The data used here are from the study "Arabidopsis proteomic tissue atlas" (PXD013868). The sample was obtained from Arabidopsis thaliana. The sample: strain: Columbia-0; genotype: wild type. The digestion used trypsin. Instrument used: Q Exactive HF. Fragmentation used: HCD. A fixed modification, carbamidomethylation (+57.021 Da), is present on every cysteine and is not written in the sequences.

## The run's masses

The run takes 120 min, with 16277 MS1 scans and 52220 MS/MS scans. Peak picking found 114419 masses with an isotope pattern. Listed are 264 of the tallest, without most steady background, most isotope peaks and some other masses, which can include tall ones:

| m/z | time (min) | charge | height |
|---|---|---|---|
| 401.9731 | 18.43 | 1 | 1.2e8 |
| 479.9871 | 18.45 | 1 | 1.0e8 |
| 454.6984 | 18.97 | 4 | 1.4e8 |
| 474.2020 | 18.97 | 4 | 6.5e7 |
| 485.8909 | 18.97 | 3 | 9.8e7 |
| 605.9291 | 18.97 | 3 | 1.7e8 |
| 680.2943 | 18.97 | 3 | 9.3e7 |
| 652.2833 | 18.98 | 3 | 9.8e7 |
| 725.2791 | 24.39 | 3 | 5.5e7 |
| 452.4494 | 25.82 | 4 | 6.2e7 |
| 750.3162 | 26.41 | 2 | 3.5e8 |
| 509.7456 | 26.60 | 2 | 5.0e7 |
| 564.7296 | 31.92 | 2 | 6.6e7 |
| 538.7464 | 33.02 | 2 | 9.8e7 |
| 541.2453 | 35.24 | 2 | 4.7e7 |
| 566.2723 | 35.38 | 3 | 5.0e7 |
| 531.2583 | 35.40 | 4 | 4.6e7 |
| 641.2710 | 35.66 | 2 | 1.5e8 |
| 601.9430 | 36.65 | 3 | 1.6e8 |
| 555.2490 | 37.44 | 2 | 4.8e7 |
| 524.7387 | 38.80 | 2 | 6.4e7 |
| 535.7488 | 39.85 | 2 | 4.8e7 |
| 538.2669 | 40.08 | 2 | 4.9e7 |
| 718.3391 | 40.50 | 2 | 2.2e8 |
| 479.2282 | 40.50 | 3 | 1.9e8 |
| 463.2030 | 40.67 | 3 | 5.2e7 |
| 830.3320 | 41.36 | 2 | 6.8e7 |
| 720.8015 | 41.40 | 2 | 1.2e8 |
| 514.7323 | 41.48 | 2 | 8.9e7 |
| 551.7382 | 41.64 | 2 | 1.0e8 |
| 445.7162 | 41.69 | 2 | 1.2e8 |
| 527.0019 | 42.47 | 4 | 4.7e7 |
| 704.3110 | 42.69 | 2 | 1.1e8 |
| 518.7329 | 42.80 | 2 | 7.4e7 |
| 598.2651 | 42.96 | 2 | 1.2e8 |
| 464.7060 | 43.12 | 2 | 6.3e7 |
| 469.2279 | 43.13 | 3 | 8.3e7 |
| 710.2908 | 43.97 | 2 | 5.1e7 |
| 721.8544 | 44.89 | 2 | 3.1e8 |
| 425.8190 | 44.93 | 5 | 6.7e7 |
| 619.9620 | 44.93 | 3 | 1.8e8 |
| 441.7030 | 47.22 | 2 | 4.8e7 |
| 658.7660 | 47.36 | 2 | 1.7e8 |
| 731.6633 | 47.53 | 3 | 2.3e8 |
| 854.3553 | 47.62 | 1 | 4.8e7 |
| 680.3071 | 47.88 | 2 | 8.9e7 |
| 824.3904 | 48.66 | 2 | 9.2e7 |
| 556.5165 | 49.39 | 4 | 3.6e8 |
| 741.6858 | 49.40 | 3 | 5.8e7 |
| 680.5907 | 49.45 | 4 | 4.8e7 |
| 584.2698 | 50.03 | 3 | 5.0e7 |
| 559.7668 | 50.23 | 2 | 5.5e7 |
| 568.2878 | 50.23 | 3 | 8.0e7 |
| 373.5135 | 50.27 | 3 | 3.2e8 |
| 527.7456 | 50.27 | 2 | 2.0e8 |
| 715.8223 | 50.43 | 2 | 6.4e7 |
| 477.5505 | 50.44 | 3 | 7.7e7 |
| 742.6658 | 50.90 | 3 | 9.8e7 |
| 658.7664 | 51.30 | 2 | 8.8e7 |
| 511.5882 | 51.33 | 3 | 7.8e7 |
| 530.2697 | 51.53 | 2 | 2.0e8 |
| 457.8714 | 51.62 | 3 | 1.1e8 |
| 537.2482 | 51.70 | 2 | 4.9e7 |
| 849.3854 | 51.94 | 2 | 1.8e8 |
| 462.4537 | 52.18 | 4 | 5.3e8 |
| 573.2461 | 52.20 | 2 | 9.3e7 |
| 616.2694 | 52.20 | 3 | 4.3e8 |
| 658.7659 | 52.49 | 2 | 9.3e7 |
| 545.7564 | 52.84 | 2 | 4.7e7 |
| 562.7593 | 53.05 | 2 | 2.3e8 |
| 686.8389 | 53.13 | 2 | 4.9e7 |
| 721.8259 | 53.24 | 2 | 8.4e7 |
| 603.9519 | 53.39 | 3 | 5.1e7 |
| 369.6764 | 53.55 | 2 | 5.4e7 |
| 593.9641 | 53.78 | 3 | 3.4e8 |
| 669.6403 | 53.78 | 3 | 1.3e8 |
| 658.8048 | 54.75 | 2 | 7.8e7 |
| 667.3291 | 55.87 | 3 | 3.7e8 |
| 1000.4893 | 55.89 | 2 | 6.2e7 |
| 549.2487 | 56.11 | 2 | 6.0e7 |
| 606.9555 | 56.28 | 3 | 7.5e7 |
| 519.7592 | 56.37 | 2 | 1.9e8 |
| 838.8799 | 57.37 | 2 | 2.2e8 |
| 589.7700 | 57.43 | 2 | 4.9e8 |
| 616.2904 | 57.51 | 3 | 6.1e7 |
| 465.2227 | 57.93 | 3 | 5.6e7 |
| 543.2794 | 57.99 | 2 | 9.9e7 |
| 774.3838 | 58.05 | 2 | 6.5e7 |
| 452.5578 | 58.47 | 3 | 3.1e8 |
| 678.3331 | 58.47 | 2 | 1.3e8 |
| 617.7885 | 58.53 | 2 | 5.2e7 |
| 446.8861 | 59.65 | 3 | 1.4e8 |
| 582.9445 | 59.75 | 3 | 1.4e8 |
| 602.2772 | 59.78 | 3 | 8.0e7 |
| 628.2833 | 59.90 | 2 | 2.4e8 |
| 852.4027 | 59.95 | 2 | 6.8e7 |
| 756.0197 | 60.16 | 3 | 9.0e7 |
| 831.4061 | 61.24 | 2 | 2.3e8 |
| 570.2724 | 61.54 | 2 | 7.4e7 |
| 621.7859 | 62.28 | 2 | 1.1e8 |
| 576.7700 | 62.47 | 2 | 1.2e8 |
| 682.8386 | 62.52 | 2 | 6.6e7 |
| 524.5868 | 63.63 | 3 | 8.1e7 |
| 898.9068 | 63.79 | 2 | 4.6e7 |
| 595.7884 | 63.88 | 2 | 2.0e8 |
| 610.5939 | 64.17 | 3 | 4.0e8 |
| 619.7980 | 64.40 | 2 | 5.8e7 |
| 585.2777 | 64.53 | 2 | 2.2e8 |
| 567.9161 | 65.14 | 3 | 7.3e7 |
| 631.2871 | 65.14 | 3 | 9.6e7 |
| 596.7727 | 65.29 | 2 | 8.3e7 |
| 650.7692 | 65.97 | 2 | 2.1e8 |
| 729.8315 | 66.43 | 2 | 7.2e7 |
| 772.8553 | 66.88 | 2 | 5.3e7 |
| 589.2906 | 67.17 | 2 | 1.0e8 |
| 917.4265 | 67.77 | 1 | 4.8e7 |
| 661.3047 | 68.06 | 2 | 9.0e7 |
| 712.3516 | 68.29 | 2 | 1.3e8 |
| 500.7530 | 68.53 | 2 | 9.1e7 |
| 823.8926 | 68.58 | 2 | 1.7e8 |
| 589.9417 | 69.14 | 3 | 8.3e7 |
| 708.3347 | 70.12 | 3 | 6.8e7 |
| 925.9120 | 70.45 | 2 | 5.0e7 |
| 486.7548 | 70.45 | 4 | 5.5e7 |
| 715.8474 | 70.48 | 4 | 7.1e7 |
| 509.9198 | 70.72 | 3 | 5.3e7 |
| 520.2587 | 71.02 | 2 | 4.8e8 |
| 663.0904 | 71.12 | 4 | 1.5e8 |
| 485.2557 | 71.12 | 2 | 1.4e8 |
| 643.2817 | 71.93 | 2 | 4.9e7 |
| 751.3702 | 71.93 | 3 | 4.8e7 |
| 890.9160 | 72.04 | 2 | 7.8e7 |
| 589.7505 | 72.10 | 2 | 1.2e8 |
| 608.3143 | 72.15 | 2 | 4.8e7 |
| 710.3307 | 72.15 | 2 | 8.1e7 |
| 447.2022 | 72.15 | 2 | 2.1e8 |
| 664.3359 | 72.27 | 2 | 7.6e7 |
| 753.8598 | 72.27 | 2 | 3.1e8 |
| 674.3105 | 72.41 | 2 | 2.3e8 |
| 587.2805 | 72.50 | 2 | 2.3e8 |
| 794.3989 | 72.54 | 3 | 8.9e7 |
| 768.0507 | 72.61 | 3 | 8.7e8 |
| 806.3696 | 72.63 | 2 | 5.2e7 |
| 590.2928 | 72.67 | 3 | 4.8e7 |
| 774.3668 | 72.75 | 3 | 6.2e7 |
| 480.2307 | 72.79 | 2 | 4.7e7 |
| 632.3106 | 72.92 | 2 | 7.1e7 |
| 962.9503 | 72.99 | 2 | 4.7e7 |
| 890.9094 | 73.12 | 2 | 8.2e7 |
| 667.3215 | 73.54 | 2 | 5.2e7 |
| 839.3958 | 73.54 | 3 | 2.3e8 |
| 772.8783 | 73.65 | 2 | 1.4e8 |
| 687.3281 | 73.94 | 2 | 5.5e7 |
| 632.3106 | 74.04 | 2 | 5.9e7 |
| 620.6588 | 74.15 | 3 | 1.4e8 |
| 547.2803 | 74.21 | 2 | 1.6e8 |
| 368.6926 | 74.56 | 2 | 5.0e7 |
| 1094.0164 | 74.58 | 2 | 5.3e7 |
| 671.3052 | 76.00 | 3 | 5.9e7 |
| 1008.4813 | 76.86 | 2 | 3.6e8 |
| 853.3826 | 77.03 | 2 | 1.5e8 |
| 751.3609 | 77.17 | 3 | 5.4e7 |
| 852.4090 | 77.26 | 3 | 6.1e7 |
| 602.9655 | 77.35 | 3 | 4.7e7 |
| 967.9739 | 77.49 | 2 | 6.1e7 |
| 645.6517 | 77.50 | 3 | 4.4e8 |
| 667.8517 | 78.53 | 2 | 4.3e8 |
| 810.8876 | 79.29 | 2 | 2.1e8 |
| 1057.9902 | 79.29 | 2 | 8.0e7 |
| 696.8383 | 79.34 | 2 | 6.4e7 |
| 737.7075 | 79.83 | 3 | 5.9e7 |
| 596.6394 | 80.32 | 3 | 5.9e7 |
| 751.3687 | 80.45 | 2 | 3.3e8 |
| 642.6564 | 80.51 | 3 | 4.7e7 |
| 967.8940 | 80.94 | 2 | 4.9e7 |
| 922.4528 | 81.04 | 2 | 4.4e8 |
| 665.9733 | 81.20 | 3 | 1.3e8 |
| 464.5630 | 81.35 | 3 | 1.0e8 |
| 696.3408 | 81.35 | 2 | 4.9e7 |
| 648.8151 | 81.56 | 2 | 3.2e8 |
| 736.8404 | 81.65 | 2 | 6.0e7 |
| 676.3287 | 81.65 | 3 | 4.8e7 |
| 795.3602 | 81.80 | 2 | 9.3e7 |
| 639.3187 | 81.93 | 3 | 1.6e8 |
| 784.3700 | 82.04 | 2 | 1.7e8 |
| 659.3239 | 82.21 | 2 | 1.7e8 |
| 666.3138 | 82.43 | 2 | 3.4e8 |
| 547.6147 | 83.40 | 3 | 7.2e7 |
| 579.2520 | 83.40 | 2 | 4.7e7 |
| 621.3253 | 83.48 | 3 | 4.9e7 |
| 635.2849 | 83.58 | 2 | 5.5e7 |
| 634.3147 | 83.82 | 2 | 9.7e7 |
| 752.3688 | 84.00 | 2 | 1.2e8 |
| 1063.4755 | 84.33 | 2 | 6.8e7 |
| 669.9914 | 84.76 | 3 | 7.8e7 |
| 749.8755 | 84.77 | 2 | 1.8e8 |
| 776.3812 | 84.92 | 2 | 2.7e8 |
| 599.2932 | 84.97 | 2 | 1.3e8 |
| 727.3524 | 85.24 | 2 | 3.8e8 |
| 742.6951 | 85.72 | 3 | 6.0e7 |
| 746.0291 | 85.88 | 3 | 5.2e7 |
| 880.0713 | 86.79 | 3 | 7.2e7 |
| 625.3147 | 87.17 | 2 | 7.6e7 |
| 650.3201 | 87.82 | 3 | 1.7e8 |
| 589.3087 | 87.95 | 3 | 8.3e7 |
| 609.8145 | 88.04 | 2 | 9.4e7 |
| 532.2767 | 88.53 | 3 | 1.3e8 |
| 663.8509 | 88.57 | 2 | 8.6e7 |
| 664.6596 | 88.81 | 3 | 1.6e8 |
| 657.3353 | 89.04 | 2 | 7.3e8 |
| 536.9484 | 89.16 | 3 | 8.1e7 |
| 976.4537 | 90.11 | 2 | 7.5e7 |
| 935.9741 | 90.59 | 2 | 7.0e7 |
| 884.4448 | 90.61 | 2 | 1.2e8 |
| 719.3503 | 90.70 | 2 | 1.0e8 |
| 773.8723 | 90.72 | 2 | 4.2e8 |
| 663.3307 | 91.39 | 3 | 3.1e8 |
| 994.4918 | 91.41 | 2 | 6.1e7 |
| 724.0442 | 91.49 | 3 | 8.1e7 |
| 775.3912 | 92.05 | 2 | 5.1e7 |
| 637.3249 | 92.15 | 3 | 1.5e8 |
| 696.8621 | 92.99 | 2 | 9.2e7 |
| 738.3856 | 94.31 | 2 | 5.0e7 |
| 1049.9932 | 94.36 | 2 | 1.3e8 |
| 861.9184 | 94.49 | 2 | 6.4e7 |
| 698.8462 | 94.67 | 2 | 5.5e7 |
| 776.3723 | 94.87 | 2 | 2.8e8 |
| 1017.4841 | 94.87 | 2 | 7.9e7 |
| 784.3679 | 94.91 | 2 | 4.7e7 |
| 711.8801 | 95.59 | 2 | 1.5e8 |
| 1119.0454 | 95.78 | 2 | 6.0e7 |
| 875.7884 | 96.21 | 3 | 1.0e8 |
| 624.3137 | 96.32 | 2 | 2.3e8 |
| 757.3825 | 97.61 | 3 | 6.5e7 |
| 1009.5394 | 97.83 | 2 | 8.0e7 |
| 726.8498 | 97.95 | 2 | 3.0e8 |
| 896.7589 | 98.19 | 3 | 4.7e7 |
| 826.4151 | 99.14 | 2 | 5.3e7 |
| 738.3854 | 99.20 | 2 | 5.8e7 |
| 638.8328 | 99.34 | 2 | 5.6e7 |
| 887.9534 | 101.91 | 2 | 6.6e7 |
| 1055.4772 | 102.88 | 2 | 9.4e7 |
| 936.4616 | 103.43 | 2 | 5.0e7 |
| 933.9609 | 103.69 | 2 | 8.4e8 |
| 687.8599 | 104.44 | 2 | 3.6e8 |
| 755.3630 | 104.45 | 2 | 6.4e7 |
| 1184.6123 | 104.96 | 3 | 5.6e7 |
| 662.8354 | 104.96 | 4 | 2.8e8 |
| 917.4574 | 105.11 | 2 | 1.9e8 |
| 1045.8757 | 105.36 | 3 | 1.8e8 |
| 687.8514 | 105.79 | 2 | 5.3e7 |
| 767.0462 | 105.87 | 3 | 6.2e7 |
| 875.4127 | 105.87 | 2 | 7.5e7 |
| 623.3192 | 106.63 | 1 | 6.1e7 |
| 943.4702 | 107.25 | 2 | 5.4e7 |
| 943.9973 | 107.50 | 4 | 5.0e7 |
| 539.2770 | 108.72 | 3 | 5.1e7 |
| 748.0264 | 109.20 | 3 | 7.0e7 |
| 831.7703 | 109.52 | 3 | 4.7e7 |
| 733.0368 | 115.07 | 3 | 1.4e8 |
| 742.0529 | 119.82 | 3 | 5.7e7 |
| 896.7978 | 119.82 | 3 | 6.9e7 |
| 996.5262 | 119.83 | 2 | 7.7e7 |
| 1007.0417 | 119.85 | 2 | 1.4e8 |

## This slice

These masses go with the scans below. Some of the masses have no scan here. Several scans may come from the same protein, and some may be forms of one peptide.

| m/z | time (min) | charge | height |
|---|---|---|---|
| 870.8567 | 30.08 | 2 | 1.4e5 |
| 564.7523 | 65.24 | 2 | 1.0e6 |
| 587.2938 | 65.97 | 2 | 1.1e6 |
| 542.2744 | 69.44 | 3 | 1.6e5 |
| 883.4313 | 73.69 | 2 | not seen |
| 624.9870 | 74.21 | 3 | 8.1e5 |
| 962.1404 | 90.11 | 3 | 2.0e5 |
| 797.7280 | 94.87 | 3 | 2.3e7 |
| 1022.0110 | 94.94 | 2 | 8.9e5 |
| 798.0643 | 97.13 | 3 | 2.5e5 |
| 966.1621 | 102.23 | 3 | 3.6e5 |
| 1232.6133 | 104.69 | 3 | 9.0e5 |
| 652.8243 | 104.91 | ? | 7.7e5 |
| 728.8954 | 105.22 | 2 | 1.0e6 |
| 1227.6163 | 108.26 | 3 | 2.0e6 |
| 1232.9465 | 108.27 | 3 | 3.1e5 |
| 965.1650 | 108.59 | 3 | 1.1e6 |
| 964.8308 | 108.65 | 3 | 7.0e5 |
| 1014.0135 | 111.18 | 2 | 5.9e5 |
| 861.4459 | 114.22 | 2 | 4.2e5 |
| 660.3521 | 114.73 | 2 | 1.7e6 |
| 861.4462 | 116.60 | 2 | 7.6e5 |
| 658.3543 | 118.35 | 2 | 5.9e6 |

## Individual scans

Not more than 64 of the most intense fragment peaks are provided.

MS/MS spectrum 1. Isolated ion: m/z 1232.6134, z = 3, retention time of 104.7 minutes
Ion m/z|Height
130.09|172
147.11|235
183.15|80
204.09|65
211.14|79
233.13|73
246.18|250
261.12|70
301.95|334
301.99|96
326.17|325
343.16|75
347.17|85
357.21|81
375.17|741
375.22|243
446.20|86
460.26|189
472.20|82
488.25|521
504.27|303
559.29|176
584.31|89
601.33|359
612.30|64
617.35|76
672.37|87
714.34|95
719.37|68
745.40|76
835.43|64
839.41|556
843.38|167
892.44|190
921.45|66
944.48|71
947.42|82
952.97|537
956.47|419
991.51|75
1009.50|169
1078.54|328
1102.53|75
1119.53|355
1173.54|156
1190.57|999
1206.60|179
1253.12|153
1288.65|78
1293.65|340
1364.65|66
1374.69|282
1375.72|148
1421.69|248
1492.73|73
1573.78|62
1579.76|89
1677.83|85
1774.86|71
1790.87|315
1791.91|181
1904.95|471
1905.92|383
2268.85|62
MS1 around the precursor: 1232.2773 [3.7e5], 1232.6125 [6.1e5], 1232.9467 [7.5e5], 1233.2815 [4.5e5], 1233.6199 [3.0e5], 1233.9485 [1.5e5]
Putative IDs:
#1 DVQEKNEIYAPYNILPLDSAGASQSVM[Oxidation]QLEEVK via the M+1 peak [very strong, 99%]
Source protein: Callose synthase 5 (CALS5, Q3B724)
Assigned peaks: y1-NH3+ (130.09), y1+ (147.11), internal LP-CO (183.15), internal LP (211.14), internal PY-CO (233.13), y2+ (246.18), internal PY (261.12), internal PLD (326.17), b3+ (343.16), y3-H2O+ (357.21), internal PYN (375.17), y3+ (375.22), internal APYN (446.20), b4+ (472.20), internal PYNI (488.25), y4+ (504.27), internal PYNIL (601.33), y5+ (617.35), b6+ (714.34), y6+ (745.40), b14++ (839.41), b7+ (843.38), y7+ (892.44), b16++ (944.48), y18++ (952.97), b8+ (956.47), y8+ (991.51), y19++ (1009.50), y9+ (1078.54), b9+ (1119.53), b10-NH3+ (1173.54), b10+ (1190.57), y10+ (1206.60), y23++ (1253.12), y24++ (1288.65), y11+ (1293.65), y12+ (1364.65), y13+ (1421.69), y14+ (1492.73), y15+ (1579.76), b14+ (1677.83), b32++ (1774.86), b15+ (1790.87), y18+ (1904.95)

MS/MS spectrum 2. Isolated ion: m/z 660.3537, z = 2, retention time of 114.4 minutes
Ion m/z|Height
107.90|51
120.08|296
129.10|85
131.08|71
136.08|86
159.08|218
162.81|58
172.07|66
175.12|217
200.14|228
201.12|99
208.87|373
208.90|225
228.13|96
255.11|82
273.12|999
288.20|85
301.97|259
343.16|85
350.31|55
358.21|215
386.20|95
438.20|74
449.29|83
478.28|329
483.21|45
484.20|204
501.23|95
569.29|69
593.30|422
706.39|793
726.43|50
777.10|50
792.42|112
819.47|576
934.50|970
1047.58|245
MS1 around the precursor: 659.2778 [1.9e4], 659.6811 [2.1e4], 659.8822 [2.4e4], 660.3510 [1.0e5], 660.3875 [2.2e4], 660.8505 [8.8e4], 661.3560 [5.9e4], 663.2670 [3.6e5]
Putative IDs:
#1 TGNLDLLDW[Trp->Kynurenin]LR [strong, 90%]
Source protein: Callose synthase 5 (CALS5, Q3B724)
Assigned peaks: a2+ (131.08), b2+ (159.08), internal GN (172.07), y1+ (175.12), internal NL-CO (200.14), internal NL (228.13), b3-H2O+ (255.11), b3+ (273.12), y2+ (288.20), internal NLD (343.16), a4+ (358.21), b4+ (386.20), y3+ (478.28), b5-NH3+ (484.20), b5+ (501.23), y4+ (593.30), y5+ (706.39), y6+ (819.47), y7+ (934.50), y8+ (1047.58)

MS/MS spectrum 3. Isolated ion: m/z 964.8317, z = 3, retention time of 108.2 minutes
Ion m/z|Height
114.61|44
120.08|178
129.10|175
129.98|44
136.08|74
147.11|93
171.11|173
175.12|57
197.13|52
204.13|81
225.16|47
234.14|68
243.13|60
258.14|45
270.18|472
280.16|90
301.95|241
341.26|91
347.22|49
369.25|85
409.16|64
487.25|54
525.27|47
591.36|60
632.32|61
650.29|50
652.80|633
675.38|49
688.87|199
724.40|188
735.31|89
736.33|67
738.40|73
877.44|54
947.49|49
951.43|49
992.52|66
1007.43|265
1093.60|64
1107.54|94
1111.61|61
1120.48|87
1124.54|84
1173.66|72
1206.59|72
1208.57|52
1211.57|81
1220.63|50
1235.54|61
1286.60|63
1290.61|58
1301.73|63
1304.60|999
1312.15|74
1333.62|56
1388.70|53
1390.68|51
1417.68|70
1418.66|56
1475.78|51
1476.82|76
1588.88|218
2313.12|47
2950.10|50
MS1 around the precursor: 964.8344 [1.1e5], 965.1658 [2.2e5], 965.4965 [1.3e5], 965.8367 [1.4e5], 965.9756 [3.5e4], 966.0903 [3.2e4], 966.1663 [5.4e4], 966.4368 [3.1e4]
Putative IDs:
#1 IGVVDSQWIIHQVIPSLGSQGESEEGK [strong, 90%]
Source protein: T6D22.12 (Q9LN04)
Assigned peaks: y1-H2O+ (129.10), y1+ (147.11), b2+ (171.11), y2+ (204.13), b3+ (270.18), a4+ (341.26), b4+ (369.25), y13++ (652.80), b12++ (688.87), y7+ (735.31), b13++ (738.40), y10+ (1007.43), b10-H2O+ (1093.60), b10+ (1111.61), y13-H2O+ (1286.60), y13+ (1304.60), y24++ (1312.15), y14+ (1417.68), b13+ (1475.78), b14+ (1588.88)

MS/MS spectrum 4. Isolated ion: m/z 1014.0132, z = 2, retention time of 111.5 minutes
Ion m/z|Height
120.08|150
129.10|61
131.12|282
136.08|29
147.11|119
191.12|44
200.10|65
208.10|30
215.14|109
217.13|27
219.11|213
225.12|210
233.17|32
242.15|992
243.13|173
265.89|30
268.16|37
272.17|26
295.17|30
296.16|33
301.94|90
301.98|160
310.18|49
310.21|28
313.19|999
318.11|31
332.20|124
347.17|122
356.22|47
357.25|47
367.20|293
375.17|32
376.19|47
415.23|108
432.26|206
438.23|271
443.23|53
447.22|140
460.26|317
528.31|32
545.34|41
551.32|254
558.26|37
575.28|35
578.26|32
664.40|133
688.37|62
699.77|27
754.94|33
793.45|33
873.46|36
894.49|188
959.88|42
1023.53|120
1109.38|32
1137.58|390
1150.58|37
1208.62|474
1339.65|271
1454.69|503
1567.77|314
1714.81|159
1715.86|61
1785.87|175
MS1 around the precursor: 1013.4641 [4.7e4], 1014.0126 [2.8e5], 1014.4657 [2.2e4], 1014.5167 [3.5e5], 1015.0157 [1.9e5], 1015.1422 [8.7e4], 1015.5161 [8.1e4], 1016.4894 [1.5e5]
Putative IDs:
#1 LQAFLDMANETEILAGYK [very strong, 99%]
Source protein: Callose synthase 5 (CALS5, Q3B724)
Assigned peaks: immonium F (120.08), y1-H2O+ (129.10), immonium Y (136.08), y1+ (147.11), internal AF-CO (191.12), internal QA (200.10), internal EI-CO (215.14), internal AF (219.11), b2-NH3+ (225.12), b2+ (242.15), internal EI (243.13), b3-H2O+ (295.17), b3-NH3+ (296.16), y2+ (310.18), b3+ (313.19), internal DMA (318.11), internal AFL (332.20), internal QAF (347.17), y3+ (367.20), internal FLD (376.19), y4+ (438.23), b4-NH3+ (443.23), internal AFLD (447.22), b4+ (460.26), y5+ (551.32), y6+ (664.40), b6+ (688.37), y7+ (793.45), y8+ (894.49), y9+ (1023.53), y10+ (1137.58), y11+ (1208.62), y12+ (1339.65), y13+ (1454.69), y14+ (1567.77), y16+ (1785.87)

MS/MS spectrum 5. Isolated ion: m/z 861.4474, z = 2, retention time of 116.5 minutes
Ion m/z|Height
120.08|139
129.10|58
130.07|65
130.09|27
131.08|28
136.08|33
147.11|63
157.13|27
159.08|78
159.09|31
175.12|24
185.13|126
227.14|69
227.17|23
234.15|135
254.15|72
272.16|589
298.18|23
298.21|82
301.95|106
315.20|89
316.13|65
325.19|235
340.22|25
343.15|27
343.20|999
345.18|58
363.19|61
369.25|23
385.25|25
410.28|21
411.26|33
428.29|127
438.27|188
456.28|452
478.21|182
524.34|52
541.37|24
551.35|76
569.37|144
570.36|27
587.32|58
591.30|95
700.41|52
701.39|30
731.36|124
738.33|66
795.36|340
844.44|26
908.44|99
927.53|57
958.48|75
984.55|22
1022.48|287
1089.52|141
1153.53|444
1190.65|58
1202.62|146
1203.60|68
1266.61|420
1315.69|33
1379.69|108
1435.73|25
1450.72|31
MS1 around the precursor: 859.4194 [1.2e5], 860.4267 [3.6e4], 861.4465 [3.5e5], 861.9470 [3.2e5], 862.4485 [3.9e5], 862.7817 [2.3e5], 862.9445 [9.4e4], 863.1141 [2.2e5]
Putative IDs:
#1 SALAILMNLGM[Oxidation]IDESK [very strong, 99%]
Source protein: Methylenetetrahydrofolate reductase (NADH) 2 (MTHFR2, O80585)
Assigned peaks: y1-H2O+ (129.10), y1-NH3+ (130.09), a2+ (131.08), y1+ (147.11), internal AL-CO (157.13), b2+ (159.08), internal AL (185.13), internal IL (227.17), y2+ (234.15), b3-H2O+ (254.15), b3+ (272.16), internal LAI (298.21), a4+ (315.20), b4-H2O+ (325.19), b4+ (343.20), y3-H2O+ (345.18), y3+ (363.19), internal ALAI (369.25), a5+ (428.29), b5-H2O+ (438.27), b5+ (456.28), y4+ (478.21), a6+ (541.37), b6-H2O+ (551.35), b6+ (569.37), y5+ (591.30), b7+ (700.41), y7-CH4SO+ (731.36), y6+ (738.33), y7+ (795.36), y8-CH4SO+ (844.44), y8+ (908.44), b9+ (927.53), y9-CH4SO+ (958.48), b10+ (984.55), y9+ (1022.48), y10-CH4SO+ (1089.52), y10+ (1153.53), y11+ (1266.61), y12-CH4SO+ (1315.69), y12+ (1379.69), y13+ (1450.72)

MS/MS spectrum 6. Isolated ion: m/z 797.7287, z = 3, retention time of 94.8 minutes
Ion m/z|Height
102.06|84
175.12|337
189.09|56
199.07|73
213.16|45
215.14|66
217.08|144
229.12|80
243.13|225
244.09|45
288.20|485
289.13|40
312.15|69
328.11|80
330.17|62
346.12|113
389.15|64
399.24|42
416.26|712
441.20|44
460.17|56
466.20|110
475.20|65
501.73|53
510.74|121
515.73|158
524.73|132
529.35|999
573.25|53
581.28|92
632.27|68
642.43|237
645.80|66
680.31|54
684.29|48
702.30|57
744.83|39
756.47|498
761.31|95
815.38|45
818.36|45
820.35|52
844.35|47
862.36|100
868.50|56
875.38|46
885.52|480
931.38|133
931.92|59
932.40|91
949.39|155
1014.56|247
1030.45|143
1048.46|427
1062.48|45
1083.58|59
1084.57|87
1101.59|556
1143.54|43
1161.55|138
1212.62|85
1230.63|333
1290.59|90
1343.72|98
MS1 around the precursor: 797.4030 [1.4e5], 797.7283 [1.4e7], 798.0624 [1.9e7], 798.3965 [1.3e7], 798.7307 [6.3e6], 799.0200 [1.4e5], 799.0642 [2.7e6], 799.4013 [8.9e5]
Putative IDs:
#1 LDCKDETSVLESEENILQLR [very strong, 99%]
Source protein: Callose synthase 5 (CALS5, Q3B724)
Assigned peaks: immonium E (102.06), y1+ (175.12), internal TS (189.09), internal ES-H2O (199.07), internal VL (213.16), internal LE-CO (215.14), internal ES (217.08), b2+ (229.12), internal LE (243.13), internal EN (244.09), y2+ (288.20), internal CK (289.13), internal LES-H2O (312.15), internal DET-H2O (328.11), internal LES (330.17), internal DET (346.12), b3+ (389.15), y3-NH3+ (399.24), y3+ (416.26), internal SEEN (460.17), b8-H2O++ (466.20), b8++ (475.20), b9-H2O++ (515.73), b9++ (524.73), y4+ (529.35), b10++ (581.28), b5+ (632.27), y5+ (642.43), b11++ (645.80), b12-H2O++ (680.31), b13-H2O++ (744.83), y6+ (756.47), b6+ (761.31), b14++ (818.36), b7-H2O+ (844.35), b7+ (862.36), y7-NH3+ (868.50), b15++ (875.38), y7+ (885.52), b8-H2O+ (931.38), b16++ (931.92), b8+ (949.39), y8+ (1014.56), b9-H2O+ (1030.45), b9+ (1048.46), y9-H2O+ (1083.58), y9-NH3+ (1084.57), y9+ (1101.59), b10-H2O+ (1143.54), b10+ (1161.55), y10-H2O+ (1212.62), y10+ (1230.63), b11+ (1290.59), y11+ (1343.72)

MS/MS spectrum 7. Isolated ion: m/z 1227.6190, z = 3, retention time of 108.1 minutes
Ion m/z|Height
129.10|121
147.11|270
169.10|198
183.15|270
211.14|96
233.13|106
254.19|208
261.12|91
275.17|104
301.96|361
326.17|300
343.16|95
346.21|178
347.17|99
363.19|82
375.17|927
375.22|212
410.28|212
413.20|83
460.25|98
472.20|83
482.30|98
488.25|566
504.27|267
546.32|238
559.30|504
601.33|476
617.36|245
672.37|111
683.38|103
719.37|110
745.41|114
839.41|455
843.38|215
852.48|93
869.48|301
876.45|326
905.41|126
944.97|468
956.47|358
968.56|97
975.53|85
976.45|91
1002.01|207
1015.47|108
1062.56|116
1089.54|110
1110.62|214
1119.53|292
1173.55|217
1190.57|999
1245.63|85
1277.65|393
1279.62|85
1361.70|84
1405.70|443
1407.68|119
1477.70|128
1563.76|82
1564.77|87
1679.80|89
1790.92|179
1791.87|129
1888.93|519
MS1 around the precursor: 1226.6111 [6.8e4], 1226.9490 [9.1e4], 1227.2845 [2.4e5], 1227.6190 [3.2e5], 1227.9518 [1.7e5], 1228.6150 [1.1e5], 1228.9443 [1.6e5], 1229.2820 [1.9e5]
Putative IDs:
#1 DVQEKNEIYAPYNILPLDSAGASQSVMQLEEVK via the M+2 peak [very strong, 99%]
Source protein: Callose synthase 5 (CALS5, Q3B724)
Assigned peaks: y1-H2O+ (129.10), y1+ (147.11), internal AP (169.10), internal LP-CO (183.15), internal LP (211.14), internal PY-CO (233.13), internal PY (261.12), internal PLD (326.17), b3+ (343.16), internal PYN (375.17), y3+ (375.22), internal PLDS (413.20), b4+ (472.20), internal PYNI (488.25), y4+ (504.27), internal PYNIL (601.33), y5+ (617.36), y6+ (745.41), b14++ (839.41), b7+ (843.38), y7+ (876.45), y18++ (944.97), b8+ (956.47), y8+ (975.53), y9+ (1062.56), b9+ (1119.53), b10-NH3+ (1173.55), b10+ (1190.57), y11+ (1277.65), y13+ (1405.70), y15+ (1563.76), y15+ iso1 (1564.77), b15+ (1790.92), y17+ (1791.87), y18+ (1888.93)

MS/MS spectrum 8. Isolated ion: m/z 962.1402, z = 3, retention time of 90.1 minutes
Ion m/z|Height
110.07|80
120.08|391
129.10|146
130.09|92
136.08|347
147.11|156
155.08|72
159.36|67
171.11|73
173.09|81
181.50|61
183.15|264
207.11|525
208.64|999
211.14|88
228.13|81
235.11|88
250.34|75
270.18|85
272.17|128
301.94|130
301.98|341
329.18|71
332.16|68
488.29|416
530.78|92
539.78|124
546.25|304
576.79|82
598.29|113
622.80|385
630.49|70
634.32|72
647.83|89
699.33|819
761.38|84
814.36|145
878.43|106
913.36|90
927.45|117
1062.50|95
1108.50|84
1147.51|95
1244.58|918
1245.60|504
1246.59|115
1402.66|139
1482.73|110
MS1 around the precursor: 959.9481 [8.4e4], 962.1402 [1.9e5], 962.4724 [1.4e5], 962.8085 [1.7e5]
Putative IDs:
#1 SFPIGGETHVSTVVAGTPGYLDPEYYK [strong, 90%]
Source protein: Protein kinase domain-containing protein (AN1_LOCUS4289, A0A654EHM5)
Assigned peaks: immonium H (110.07), immonium F (120.08), y1-H2O+ (129.10), y1-NH3+ (130.09), immonium Y (136.08), y1+ (147.11), internal PG (155.08), internal IG (171.11), internal PI-CO (183.15), a2+ (207.11), internal PI (211.14), internal IGG (228.13), b2+ (235.11), internal VVA (270.18), b3+ (332.16), internal PGYLD (546.25), b12-H2O++ (598.29), y10++ (622.80), b13-H2O++ (647.83), y5+ (699.33), b16-H2O++ (761.38), y6+ (814.36), y16-NH3++ (878.43), y7+ (927.45), y9+ (1147.51), y10+ (1244.58), y12+ (1402.66), b15+ (1482.73)

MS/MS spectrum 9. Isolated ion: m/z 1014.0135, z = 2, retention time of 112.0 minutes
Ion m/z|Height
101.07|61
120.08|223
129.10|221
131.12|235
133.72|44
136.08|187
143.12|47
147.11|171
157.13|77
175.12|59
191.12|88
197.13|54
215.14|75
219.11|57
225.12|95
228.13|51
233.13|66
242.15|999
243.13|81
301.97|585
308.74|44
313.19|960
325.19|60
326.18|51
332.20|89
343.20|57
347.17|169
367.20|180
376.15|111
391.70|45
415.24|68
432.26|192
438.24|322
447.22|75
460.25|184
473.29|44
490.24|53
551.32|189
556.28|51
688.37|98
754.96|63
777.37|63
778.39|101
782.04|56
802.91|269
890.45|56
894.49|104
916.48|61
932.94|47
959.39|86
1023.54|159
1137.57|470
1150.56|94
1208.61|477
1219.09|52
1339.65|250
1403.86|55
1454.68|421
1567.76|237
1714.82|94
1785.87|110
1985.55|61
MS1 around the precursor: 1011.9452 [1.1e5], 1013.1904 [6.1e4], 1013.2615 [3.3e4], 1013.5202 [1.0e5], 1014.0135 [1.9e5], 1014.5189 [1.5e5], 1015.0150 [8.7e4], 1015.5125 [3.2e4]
The same precursor as scan 4. Recurring here: scan 4's y8+, y9+, y10+, y11+, y12+, y13+, y14+ and y16+.
Putative IDs:
#1 LQAFLDMANETEILAGYK [very strong, 99%]
Source protein: Callose synthase 5 (CALS5, Q3B724)
Assigned peaks: immonium Q (101.07), immonium F (120.08), y1-H2O+ (129.10), immonium Y (136.08), y1+ (147.11), internal AF-CO (191.12), internal EI-CO (215.14), internal AF (219.11), b2-NH3+ (225.12), b2+ (242.15), internal EI (243.13), b3+ (313.19), internal AFL (332.20), internal QAF (347.17), y3+ (367.20), a4+ (432.26), y4+ (438.24), internal AFLD (447.22), b4+ (460.25), y5+ (551.32), b6+ (688.37), b8+ (890.45), y8+ (894.49), y9+ (1023.54), y10+ (1137.57), y11+ (1208.61), y12+ (1339.65), y13+ (1454.68), y14+ (1567.76), y15+ (1714.82), y16+ (1785.87)

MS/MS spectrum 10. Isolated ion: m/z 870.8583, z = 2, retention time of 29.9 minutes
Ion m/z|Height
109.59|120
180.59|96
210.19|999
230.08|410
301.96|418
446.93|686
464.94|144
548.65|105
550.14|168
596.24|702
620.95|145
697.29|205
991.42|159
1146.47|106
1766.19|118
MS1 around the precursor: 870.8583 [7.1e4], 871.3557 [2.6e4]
Putative IDs:
#1 ETDREM[Oxidation]GRAPCCDK [weak, 50%]
#2 another sequence or form [weak, 50%]
Source protein: Duplicated homeodomain-like superfamily protein (RAX2, A0A1P8B126), if the peptide is right
Assigned peaks: b8+ (991.42)

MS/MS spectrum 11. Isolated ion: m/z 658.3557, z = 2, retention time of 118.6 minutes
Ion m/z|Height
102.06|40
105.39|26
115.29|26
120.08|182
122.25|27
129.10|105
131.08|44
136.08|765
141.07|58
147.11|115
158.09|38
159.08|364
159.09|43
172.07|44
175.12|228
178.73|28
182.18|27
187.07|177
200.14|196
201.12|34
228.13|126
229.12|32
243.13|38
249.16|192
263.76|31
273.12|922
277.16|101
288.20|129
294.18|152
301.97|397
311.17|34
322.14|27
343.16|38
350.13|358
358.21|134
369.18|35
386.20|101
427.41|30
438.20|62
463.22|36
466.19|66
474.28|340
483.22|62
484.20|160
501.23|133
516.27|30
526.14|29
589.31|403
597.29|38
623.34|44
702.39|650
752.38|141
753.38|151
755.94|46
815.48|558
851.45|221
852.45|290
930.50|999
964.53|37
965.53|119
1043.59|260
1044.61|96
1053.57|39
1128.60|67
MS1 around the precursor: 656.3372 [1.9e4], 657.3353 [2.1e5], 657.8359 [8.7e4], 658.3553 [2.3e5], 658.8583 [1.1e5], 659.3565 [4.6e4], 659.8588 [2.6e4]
Against scan 2, the neutral mass is about 4.00 Da lighter. Recurring here: scan 2's b2+, b3+, b4+, b5+, y1+ and y2+. Moved by the same mass: scan 2's y3+ to 474.28, y4+ to 589.31, y5+ to 702.39, y6+ to 815.48, y7+ to 930.50.
Putative IDs:
#1 TGNLDLLDWLR [very strong, 99%]
Source protein: Callose synthase 5 (CALS5, Q3B724)
Assigned peaks: a2+ (131.08), b2-H2O+ (141.07), y1-NH3+ (158.09), b2+ (159.08), immonium W (159.09), internal GN (172.07), y1+ (175.12), internal NL-CO (200.14), internal LD-CO (201.12), internal NL (228.13), internal LD (229.12), b3+ (273.12), y2+ (288.20), internal NLD (343.16), a4+ (358.21), b4-NH3+ (369.18), b4+ (386.20), y3+ (474.28), b5-H2O+ (483.22), b5-NH3+ (484.20), b5+ (501.23), y4+ (589.31), y5+ (702.39), y6+ (815.48), y7+ (930.50), y8+ (1043.59)
Another precursor seems to contribute: GEYLVESLEFK, charge 2, m/z 657.34; its peaks: y1+ (147.11), b2+ (187.07), y2+ (294.18), b3+ (350.13), b4+ (463.22), y5+ (623.34), y6+ (752.38), y7+ (851.45), y8+ (964.53)

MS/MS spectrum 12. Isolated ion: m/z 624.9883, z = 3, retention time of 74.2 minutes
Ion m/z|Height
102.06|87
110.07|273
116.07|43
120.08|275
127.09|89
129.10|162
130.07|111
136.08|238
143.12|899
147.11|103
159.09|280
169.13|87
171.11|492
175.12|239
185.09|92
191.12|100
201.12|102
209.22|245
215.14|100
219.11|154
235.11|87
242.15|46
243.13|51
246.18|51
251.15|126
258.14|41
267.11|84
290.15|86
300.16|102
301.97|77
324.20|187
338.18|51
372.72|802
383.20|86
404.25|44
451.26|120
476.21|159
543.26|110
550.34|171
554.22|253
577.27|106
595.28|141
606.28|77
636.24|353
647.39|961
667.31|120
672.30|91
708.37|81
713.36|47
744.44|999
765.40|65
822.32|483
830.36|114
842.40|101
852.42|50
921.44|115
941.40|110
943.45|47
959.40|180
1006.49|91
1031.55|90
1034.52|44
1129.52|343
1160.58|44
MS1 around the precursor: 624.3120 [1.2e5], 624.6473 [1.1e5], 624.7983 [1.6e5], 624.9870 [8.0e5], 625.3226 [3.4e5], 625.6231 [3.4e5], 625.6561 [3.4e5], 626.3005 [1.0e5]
Putative IDs:
#1 GLEYLHETADPPVIYR [very strong, 99%]
Source protein: Probable serine/threonine-protein kinase PBL23 (PBL23, F4JEQ2)
Assigned peaks: immonium E (102.06), immonium H (110.07), immonium Y (136.08), a2+ (143.12), b2+ (171.11), y1+ (175.12), internal LE-CO (215.14), internal LE (243.13), internal HE (267.11), b3+ (300.16), y5++ (324.20), y2+ (338.18), y6++ (372.72), y3+ (451.26), internal EYLH (543.26), y5+ (647.39), b6+ (713.36), y6+ (744.44), b7+ (842.40), b8+ (943.45), y9+ (1031.55), b10+ (1129.52), y10+ (1160.58)
Another precursor seems to contribute: HLEAGSLGSSLWCGEDR, charge 3, m/z 625.29; its peaks: b2+ (251.15), y2+ (290.15), y4+ (476.21), b6+ (595.28), y5+ (636.24), b7+ (708.37), y6+ (822.32), b9+ (852.42)

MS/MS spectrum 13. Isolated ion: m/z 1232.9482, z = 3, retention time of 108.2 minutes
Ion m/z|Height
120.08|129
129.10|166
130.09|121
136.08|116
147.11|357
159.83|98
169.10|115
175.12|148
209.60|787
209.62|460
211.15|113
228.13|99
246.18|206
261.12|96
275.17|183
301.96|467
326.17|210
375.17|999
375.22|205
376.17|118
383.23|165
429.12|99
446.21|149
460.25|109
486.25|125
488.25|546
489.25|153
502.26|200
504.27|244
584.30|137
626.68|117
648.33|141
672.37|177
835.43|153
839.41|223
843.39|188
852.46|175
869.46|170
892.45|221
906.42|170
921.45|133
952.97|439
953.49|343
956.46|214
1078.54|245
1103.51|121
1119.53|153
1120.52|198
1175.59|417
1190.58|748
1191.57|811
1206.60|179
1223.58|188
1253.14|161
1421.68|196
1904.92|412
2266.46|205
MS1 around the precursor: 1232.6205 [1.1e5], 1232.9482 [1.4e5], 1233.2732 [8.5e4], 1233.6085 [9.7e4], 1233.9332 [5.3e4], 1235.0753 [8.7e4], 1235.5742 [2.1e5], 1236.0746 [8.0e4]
Putative IDs:
#1 DVQEKNEIYAPYNILPLDSAGASQSVM[Oxidation]QLEEVK via the M+2 peak [strong, 90%]
Source protein: Callose synthase 5 (CALS5, Q3B724)
Assigned peaks: y1-H2O+ (129.10), y1-NH3+ (130.09), immonium Y (136.08), y1+ (147.11), y2+ (246.18), internal PLD (326.17), internal PYN (375.17), y3+ (375.22), internal APYN (446.21), y4-H2O+ (486.25), internal PYNI (488.25), y4+ (504.27), b14++ (839.41), b7+ (843.39), y7+ (892.45), y18++ (952.97), b8+ (956.46), y9+ (1078.54), b9+ (1119.53), b10+ (1190.58), b10+ iso1 (1191.57), y10+ (1206.60), y23++ (1253.14), y13+ (1421.68), y18+ (1904.92)

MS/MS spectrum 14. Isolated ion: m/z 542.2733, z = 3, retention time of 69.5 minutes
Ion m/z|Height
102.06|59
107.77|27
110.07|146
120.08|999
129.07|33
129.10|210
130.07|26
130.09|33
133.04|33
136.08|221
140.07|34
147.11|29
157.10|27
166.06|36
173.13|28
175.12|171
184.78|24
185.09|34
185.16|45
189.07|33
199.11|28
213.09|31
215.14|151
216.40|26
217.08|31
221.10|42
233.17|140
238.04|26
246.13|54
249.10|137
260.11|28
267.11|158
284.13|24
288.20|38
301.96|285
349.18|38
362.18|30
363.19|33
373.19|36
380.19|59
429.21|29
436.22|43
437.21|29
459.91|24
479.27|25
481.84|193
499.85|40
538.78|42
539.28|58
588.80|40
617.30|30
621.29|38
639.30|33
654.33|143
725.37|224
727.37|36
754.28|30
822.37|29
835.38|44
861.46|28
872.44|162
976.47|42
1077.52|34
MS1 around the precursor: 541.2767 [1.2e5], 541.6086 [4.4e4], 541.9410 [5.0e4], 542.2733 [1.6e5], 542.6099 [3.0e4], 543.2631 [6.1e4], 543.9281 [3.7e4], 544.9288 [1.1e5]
Putative IDs:
#1 EHLVCLFADNHIR via the M+1 peak [very strong, 99%]
Source protein: Callose synthase 5 (CALS5, Q3B724)
Assigned peaks: a1+ (102.06), immonium H (110.07), immonium F (120.08), immonium C(cam) (133.04), y1+ (175.12), b2-H2O+ (249.10), internal VC (260.11), b2+ (267.11), y2+ (288.20), b3-H2O+ (362.18), y6++ (363.19), internal LVC (373.19), b3+ (380.19), b4+ (479.27), b5-H2O+ (621.29), b5+ (639.30), y5+ (654.33), y6+ (725.37), y7+ (872.44)

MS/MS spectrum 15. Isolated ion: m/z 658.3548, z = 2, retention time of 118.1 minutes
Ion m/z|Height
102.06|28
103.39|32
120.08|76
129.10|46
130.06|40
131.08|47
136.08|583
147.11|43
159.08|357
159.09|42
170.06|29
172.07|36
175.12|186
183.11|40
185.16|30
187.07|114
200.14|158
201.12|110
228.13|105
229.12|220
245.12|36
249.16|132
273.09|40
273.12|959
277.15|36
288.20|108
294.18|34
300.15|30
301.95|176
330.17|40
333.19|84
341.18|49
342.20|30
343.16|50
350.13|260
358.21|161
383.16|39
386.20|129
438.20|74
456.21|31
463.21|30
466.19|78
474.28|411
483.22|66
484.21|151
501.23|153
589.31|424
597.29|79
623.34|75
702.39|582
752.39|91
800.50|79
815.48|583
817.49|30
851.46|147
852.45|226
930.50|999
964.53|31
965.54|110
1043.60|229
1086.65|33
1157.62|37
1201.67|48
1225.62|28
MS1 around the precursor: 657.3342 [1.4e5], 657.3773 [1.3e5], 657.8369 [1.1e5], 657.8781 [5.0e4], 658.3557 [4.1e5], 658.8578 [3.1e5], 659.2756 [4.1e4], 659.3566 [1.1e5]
Same precursor as scan 11. Recurring here: scan 11's y1+, y2+, y3+, y4+, y5+, y6+, y7+ and y8+.
Putative IDs:
#1 TGNLDLLDWLR [very strong, 99%]
Source protein: Callose synthase 5 (CALS5, Q3B724)
Assigned peaks: a2+ (131.08), b2+ (159.08), immonium W (159.09), internal GN (172.07), y1+ (175.12), internal NL-CO (200.14), internal LD-CO (201.12), internal NL (228.13), internal LD (229.12), a3+ (245.12), b3+ (273.12), y2+ (288.20), internal LDL (342.20), internal NLD (343.16), a4+ (358.21), b4+ (386.20), y3+ (474.28), b5-H2O+ (483.22), b5-NH3+ (484.21), b5+ (501.23), y4+ (589.31), b6-NH3+ (597.29), y5+ (702.39), y6+ (815.48), y7+ (930.50), y8+ (1043.60), y9+ (1157.62)
Another precursor seems to contribute: GEYLVESLEFK, charge 2, m/z 657.34; its peaks: y1+ (147.11), b2+ (187.07), y2+ (294.18), b3+ (350.13), b4+ (463.21), y5+ (623.34), y6+ (752.39)

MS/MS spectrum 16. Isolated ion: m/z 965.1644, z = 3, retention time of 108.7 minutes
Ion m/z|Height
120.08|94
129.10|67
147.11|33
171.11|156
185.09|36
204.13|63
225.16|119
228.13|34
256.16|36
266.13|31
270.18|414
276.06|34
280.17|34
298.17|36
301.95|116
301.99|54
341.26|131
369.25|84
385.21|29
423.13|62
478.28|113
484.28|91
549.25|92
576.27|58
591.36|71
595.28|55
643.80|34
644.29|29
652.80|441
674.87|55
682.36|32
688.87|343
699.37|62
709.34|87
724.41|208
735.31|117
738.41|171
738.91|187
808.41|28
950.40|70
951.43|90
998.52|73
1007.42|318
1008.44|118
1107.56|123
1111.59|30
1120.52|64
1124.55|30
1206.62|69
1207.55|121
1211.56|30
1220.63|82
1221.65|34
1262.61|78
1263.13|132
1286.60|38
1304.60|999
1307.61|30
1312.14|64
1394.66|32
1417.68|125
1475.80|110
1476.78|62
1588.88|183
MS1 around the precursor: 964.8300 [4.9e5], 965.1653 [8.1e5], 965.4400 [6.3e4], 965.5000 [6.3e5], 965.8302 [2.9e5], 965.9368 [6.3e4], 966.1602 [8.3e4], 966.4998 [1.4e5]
Putative IDs:
#1 IGVVDSQWIIHQVIPSLGSQGESEEGK via the M+1 peak [very strong, 99%]
Source protein: T6D22.12 (Q9LN04)
Assigned peaks: y1-H2O+ (129.10), y1+ (147.11), b2+ (171.11), internal PS (185.09), y2+ (204.13), internal QV (228.13), internal GVV (256.16), y5-H2O++ (266.13), b3+ (270.18), internal IPS-H2O (280.17), internal IPS (298.17), a4+ (341.26), b4+ (369.25), internal IHQV (478.28), b5+ (484.28), y5+ (549.25), y12-H2O++ (595.28), y13-H2O++ (643.80), y13-NH3++ (644.29), y13++ (652.80), b12++ (688.87), b7+ (699.37), y14++ (709.34), y7+ (735.31), b13++ (738.41), b13++ iso1 (738.91), y9+ (950.40), b9+ (998.52), y10+ (1007.42), y11+ (1120.52), y12+ (1207.55), y23++ (1262.61), y13-H2O+ (1286.60), y13+ (1304.60), y24++ (1312.14), y14+ (1417.68), b13+ (1475.80), b14+ (1588.88)

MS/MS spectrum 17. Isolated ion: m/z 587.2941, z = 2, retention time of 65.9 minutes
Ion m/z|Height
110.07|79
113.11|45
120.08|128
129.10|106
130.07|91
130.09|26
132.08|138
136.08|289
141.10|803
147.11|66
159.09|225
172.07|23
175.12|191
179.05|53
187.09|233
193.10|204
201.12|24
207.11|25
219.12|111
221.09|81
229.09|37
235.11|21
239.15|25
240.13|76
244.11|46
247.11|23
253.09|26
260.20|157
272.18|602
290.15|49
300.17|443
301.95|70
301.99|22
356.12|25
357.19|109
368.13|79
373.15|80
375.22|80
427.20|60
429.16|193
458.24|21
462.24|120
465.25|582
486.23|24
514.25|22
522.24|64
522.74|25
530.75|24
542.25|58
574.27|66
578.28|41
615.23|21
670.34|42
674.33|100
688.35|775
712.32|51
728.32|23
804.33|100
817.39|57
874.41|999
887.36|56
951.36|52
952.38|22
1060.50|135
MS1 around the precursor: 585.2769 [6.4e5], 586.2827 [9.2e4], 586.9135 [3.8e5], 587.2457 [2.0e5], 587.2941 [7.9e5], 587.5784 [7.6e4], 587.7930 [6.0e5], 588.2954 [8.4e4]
Putative IDs:
#1 LWGEPSEDLK [very strong, 99%]
Source protein: T6D22.12 (Q9LN04)
Assigned peaks: y1-H2O+ (129.10), y1-NH3+ (130.09), y1+ (147.11), immonium W (159.09), internal WG (244.11), y2+ (260.20), a2+ (272.18), b2+ (300.17), b3+ (357.19), internal WGE (373.15), y3+ (375.22), internal PSED (429.16), a4+ (458.24), b4+ (486.23), y9-NH3++ (522.24), y9++ (530.75), internal PSEDL (542.25), y5-NH3+ (574.27), y6-H2O+ (670.34), y6+ (688.35), y7+ (817.39), y8+ (874.41), y9+ (1060.50)
Another precursor seems to contribute: GYM[Oxidation]VGNGLM[Oxidation]DDFHDR, charge 3, m/z 586.91; its peaks: y1+ (175.12), b2+ (221.09), y2+ (290.15), b3+ (368.13), y3+ (427.20), y6+ (804.33), y7+ (951.36)

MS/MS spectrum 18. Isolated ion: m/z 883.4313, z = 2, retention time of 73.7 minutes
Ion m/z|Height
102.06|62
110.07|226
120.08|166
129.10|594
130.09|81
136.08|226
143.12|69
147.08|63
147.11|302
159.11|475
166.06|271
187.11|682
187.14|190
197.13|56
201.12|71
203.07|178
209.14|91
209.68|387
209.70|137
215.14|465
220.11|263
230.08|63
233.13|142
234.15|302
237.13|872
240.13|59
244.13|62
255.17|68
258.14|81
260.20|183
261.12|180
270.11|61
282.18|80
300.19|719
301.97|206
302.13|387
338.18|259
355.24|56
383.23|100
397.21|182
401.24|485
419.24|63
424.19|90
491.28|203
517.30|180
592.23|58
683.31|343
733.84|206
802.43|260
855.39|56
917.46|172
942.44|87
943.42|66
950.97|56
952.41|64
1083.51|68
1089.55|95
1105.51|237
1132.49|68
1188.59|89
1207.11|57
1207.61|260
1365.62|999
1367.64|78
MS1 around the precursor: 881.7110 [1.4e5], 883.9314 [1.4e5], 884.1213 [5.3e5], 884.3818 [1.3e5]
Putative IDs:
#1 SVLTPYYSEETVYSK [very strong, 99%]
Source protein: Callose synthase 5 (CALS5, Q3B724)
Assigned peaks: immonium E (102.06), y1-H2O+ (129.10), y1-NH3+ (130.09), immonium Y (136.08), y1+ (147.11), a2+ (159.11), b2+ (187.11), internal LT-CO (187.14), internal LT-H2O (197.13), internal TV (201.12), internal LT (215.14), y2+ (234.15), internal PY (261.12), b3-H2O+ (282.18), b3+ (300.19), b4-H2O+ (383.23), y3+ (397.21), b4+ (401.24), internal PYY (424.19), y11++ (683.31), y12++ (733.84), y8+ (942.44), y9+ (1105.51), y11+ (1365.62)

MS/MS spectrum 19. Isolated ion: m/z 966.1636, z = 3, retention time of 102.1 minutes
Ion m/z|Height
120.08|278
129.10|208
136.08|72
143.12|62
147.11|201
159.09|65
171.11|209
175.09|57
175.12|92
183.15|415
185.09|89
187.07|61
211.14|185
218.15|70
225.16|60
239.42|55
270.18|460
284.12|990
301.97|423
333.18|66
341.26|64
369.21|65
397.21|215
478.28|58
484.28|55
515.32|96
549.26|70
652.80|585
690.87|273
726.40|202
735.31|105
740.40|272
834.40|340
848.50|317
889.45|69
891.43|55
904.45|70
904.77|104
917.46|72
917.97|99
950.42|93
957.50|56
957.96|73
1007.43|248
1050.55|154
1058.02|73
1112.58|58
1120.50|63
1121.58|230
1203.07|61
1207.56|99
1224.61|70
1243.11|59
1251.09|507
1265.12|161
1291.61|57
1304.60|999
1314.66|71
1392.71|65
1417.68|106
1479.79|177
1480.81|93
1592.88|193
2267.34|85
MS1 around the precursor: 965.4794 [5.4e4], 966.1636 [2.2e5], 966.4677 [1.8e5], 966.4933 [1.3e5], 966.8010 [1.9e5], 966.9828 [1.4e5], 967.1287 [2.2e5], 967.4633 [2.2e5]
Against scan 3, the neutral mass is about 4.00 Da heavier. The peaks in common include that scan's b2+, b3+, y1+, y7+, y10+, y13+, y13++ and y14+. Moved by the same mass, divided by the ion's charge: that scan's b12++ to 690.87, b13+ to 1479.79, b13++ to 740.40, b14+ to 1592.88.
Putative IDs:
#1 IGVVDSQW[Trp->Kynurenin]IIHQVIPSLGSQGESEEGK [strong, 85%]
#2 another sequence or form [very weak, 15%]
Source protein: T6D22.12 (Q9LN04)
Assigned peaks: y1-H2O+ (129.10), a2+ (143.12), y1+ (147.11), immonium W (159.09), b2+ (171.11), internal IP-CO (183.15), internal PS (185.09), internal GE (187.07), internal IP (211.14), b3+ (270.18), y3+ (333.18), internal IHQV (478.28), b5+ (484.28), y5+ (549.26), y13++ (652.80), b12++ (690.87), y7+ (735.31), b13++ (740.40), b8+ (889.45), y17++ (891.43), y9+ (950.42), y10+ (1007.43), y11+ (1120.50), y12+ (1207.56), y13+ (1304.60), y14+ (1417.68), b13+ (1479.79), b14+ (1592.88)

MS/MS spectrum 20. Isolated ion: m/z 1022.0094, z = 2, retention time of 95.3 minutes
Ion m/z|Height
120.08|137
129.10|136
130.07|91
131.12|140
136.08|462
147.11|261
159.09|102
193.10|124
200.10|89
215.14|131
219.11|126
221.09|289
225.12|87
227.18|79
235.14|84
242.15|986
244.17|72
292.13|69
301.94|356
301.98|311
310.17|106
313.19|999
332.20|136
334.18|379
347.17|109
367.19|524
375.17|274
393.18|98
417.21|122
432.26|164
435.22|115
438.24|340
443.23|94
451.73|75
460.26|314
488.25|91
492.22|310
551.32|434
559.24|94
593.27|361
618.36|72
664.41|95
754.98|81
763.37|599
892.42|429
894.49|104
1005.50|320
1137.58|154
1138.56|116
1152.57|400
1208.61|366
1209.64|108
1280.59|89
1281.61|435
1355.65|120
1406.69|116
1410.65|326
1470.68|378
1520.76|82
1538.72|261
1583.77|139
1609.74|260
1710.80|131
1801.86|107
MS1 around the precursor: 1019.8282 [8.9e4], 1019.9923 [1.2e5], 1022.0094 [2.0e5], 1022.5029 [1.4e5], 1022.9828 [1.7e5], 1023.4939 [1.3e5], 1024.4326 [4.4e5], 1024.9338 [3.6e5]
Compared with scan 9, the neutral mass is about 15.99 Da heavier. The peaks in common include scan 9's b4+, y1+, y3+, y4+, y5+, y8+, y10+ and y11+. Shifted by that mass: scan 9's y12+ to 1355.65, y13+ to 1470.68, y14+ to 1583.77, y16+ to 1801.86.
Putative IDs:
#1 LQAFLDM[Oxidation]ANETEILAGYK [very strong, 99%]
Source protein: Callose synthase 5 (CALS5, Q3B724)
Assigned peaks: immonium F (120.08), y1-H2O+ (129.10), immonium Y (136.08), y1+ (147.11), internal GY-CO (193.10), internal QA (200.10), internal AF (219.11), internal GY (221.09), b2-NH3+ (225.12), internal IL (227.18), b2+ (242.15), internal AGY (292.13), y2+ (310.17), b3+ (313.19), internal AFL (332.20), internal QAF (347.17), y3+ (367.19), a4+ (432.26), y4+ (438.24), b4-NH3+ (443.23), b4+ (460.26), y5+ (551.32), y6+ (664.41), y8+ (894.49), y10+ (1137.58), y11+ (1208.61), y12+ (1355.65), y13-CH4SO+ (1406.69), y13+ (1470.68), y14+ (1583.77), y16+ (1801.86)

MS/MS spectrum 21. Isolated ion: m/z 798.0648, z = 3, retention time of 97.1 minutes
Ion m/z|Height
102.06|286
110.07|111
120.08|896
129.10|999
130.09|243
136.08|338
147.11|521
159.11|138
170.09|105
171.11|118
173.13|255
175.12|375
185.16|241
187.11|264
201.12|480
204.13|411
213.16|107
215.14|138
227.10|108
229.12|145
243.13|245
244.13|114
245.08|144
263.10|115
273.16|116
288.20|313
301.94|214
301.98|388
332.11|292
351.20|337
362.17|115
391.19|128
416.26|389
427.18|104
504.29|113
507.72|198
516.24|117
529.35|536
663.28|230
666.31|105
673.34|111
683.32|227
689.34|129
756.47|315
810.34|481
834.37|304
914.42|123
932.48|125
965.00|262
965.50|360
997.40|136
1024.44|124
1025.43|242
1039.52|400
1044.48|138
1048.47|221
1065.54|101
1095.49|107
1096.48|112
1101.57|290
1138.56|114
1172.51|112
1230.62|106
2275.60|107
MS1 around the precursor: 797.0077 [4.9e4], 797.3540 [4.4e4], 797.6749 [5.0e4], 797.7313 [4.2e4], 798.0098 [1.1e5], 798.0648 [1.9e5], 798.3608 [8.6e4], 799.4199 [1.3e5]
Putative IDs:
#1 LDCKDETSVLESEENILQLR via the M+1 peak [strong, 90%]
Source protein: Callose synthase 5 (CALS5, Q3B724)
Assigned peaks: immonium E (102.06), y1+ (175.12), a2+ (201.12), b2+ (229.12), y2+ (288.20), y3+ (416.26), y4+ (529.35), y6+ (756.47), b9+ (1048.47), y10+ (1230.62)

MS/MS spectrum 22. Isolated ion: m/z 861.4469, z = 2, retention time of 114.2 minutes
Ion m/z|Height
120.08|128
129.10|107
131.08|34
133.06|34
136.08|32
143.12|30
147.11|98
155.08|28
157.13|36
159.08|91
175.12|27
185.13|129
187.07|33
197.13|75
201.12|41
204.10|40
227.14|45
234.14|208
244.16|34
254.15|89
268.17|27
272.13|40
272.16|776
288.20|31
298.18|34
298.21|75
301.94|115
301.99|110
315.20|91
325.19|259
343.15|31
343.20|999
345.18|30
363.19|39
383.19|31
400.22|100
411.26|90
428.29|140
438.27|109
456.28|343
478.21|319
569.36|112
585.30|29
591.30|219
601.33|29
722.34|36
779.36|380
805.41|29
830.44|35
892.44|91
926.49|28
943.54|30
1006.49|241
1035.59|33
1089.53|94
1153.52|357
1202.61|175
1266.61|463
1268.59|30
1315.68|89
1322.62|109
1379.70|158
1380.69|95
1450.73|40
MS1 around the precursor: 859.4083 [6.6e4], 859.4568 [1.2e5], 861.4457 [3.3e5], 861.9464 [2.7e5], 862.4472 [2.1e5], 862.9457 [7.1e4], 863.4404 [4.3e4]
The same precursor as scan 5, but 2 min earlier. A modification may sit on another residue here, which would move the fragments between the two sites. Shared peaks include that scan's y2+, y3+, y4+, y5+, y10+, y11+, y12+ and y13+.
Putative IDs:
#1 SALAILM[Oxidation]NLGMIDESK [very strong, 99%]
Source protein: Methylenetetrahydrofolate reductase (NADH) 2 (MTHFR2, O80585)
Assigned peaks: y1-H2O+ (129.10), a2+ (131.08), y1+ (147.11), internal AL-CO (157.13), b2+ (159.08), internal AL (185.13), y2+ (234.14), a3+ (244.16), b3-H2O+ (254.15), b3+ (272.16), internal LAI (298.21), a4+ (315.20), b4-H2O+ (325.19), b4+ (343.20), y3-H2O+ (345.18), y3+ (363.19), a5+ (428.29), b5-H2O+ (438.27), b5+ (456.28), y4+ (478.21), b6+ (569.36), y5+ (591.30), y6+ (722.34), y7+ (779.36), b8+ (830.44), y8+ (892.44), b9-NH3+ (926.49), b9+ (943.54), y9+ (1006.49), y10-CH4SO+ (1089.53), y10+ (1153.52), y11-CH4SO+ (1202.61), y11+ (1266.61), y12-CH4SO+ (1315.68), y12+ (1379.70), y13+ (1450.73)

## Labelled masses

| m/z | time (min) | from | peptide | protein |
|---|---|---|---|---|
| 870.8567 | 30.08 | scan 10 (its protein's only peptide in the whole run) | ETDREM[Oxidation]GRAPCCDK (uncertain) | RAX2, if the peptide is right (rests on one peptide) |
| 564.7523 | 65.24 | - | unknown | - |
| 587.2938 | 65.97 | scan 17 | LWGEPSEDLK | T6D22.12 (Q9LN04) |
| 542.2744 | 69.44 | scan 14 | EHLVCLFADNHIR via the M+1 peak | CALS5 |
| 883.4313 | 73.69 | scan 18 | SVLTPYYSEETVYSK | CALS5 |
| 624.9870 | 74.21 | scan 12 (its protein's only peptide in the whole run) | GLEYLHETADPPVIYR | PBL23 (rests on one peptide) |
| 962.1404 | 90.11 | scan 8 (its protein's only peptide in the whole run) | SFPIGGETHVSTVVAGTPGYLDPEYYK | Protein kinase domain-containing protein (A0A654EHM5) (rests on one peptide) |
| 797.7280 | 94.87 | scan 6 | LDCKDETSVLESEENILQLR | CALS5 |
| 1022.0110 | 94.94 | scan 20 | LQAFLDM[Oxidation]ANETEILAGYK | CALS5 |
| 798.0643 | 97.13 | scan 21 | LDCKDETSVLESEENILQLR via the M+1 peak | CALS5 |
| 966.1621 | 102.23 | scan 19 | IGVVDSQW[Trp->Kynurenin]IIHQVIPSLGSQGESEEGK | T6D22.12 (Q9LN04) |
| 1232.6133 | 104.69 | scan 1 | DVQEKNEIYAPYNILPLDSAGASQSVM[Oxidation]QLEEVK via the M+1 peak | CALS5 |
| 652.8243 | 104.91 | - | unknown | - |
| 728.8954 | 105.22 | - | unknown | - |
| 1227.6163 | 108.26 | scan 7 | DVQEKNEIYAPYNILPLDSAGASQSVMQLEEVK via the M+2 peak | CALS5 |
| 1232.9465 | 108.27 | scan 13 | DVQEKNEIYAPYNILPLDSAGASQSVM[Oxidation]QLEEVK via the M+2 peak | CALS5 |
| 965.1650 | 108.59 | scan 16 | IGVVDSQWIIHQVIPSLGSQGESEEGK via the M+1 peak | T6D22.12 (Q9LN04) |
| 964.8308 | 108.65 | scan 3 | IGVVDSQWIIHQVIPSLGSQGESEEGK | T6D22.12 (Q9LN04) |
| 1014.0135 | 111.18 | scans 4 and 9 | LQAFLDMANETEILAGYK | CALS5 |
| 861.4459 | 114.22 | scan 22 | SALAILM[Oxidation]NLGMIDESK | MTHFR2 |
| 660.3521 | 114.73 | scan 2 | TGNLDLLDW[Trp->Kynurenin]LR | CALS5 |
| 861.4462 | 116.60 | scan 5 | SALAILMNLGM[Oxidation]IDESK | MTHFR2 |
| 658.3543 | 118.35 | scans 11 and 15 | TGNLDLLDWLR | CALS5 |

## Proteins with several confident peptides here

- Scans 1, 2, 4, 6, 7, 9, 11, 13, 14, 15, 18, 20 and 21: 6 peptides of Callose synthase 5 (CALS5, Q3B724). These scans cover residues 178-210, 235-245, 260-272, 1074-1088, 1120-1139 and 1165-1182 of its 1923 residues.
- Scans 3, 16, 17 and 19: 2 peptides of T6D22.12 (Q9LN04). These scans cover residues 191-200 and 411-437 of its 473 residues.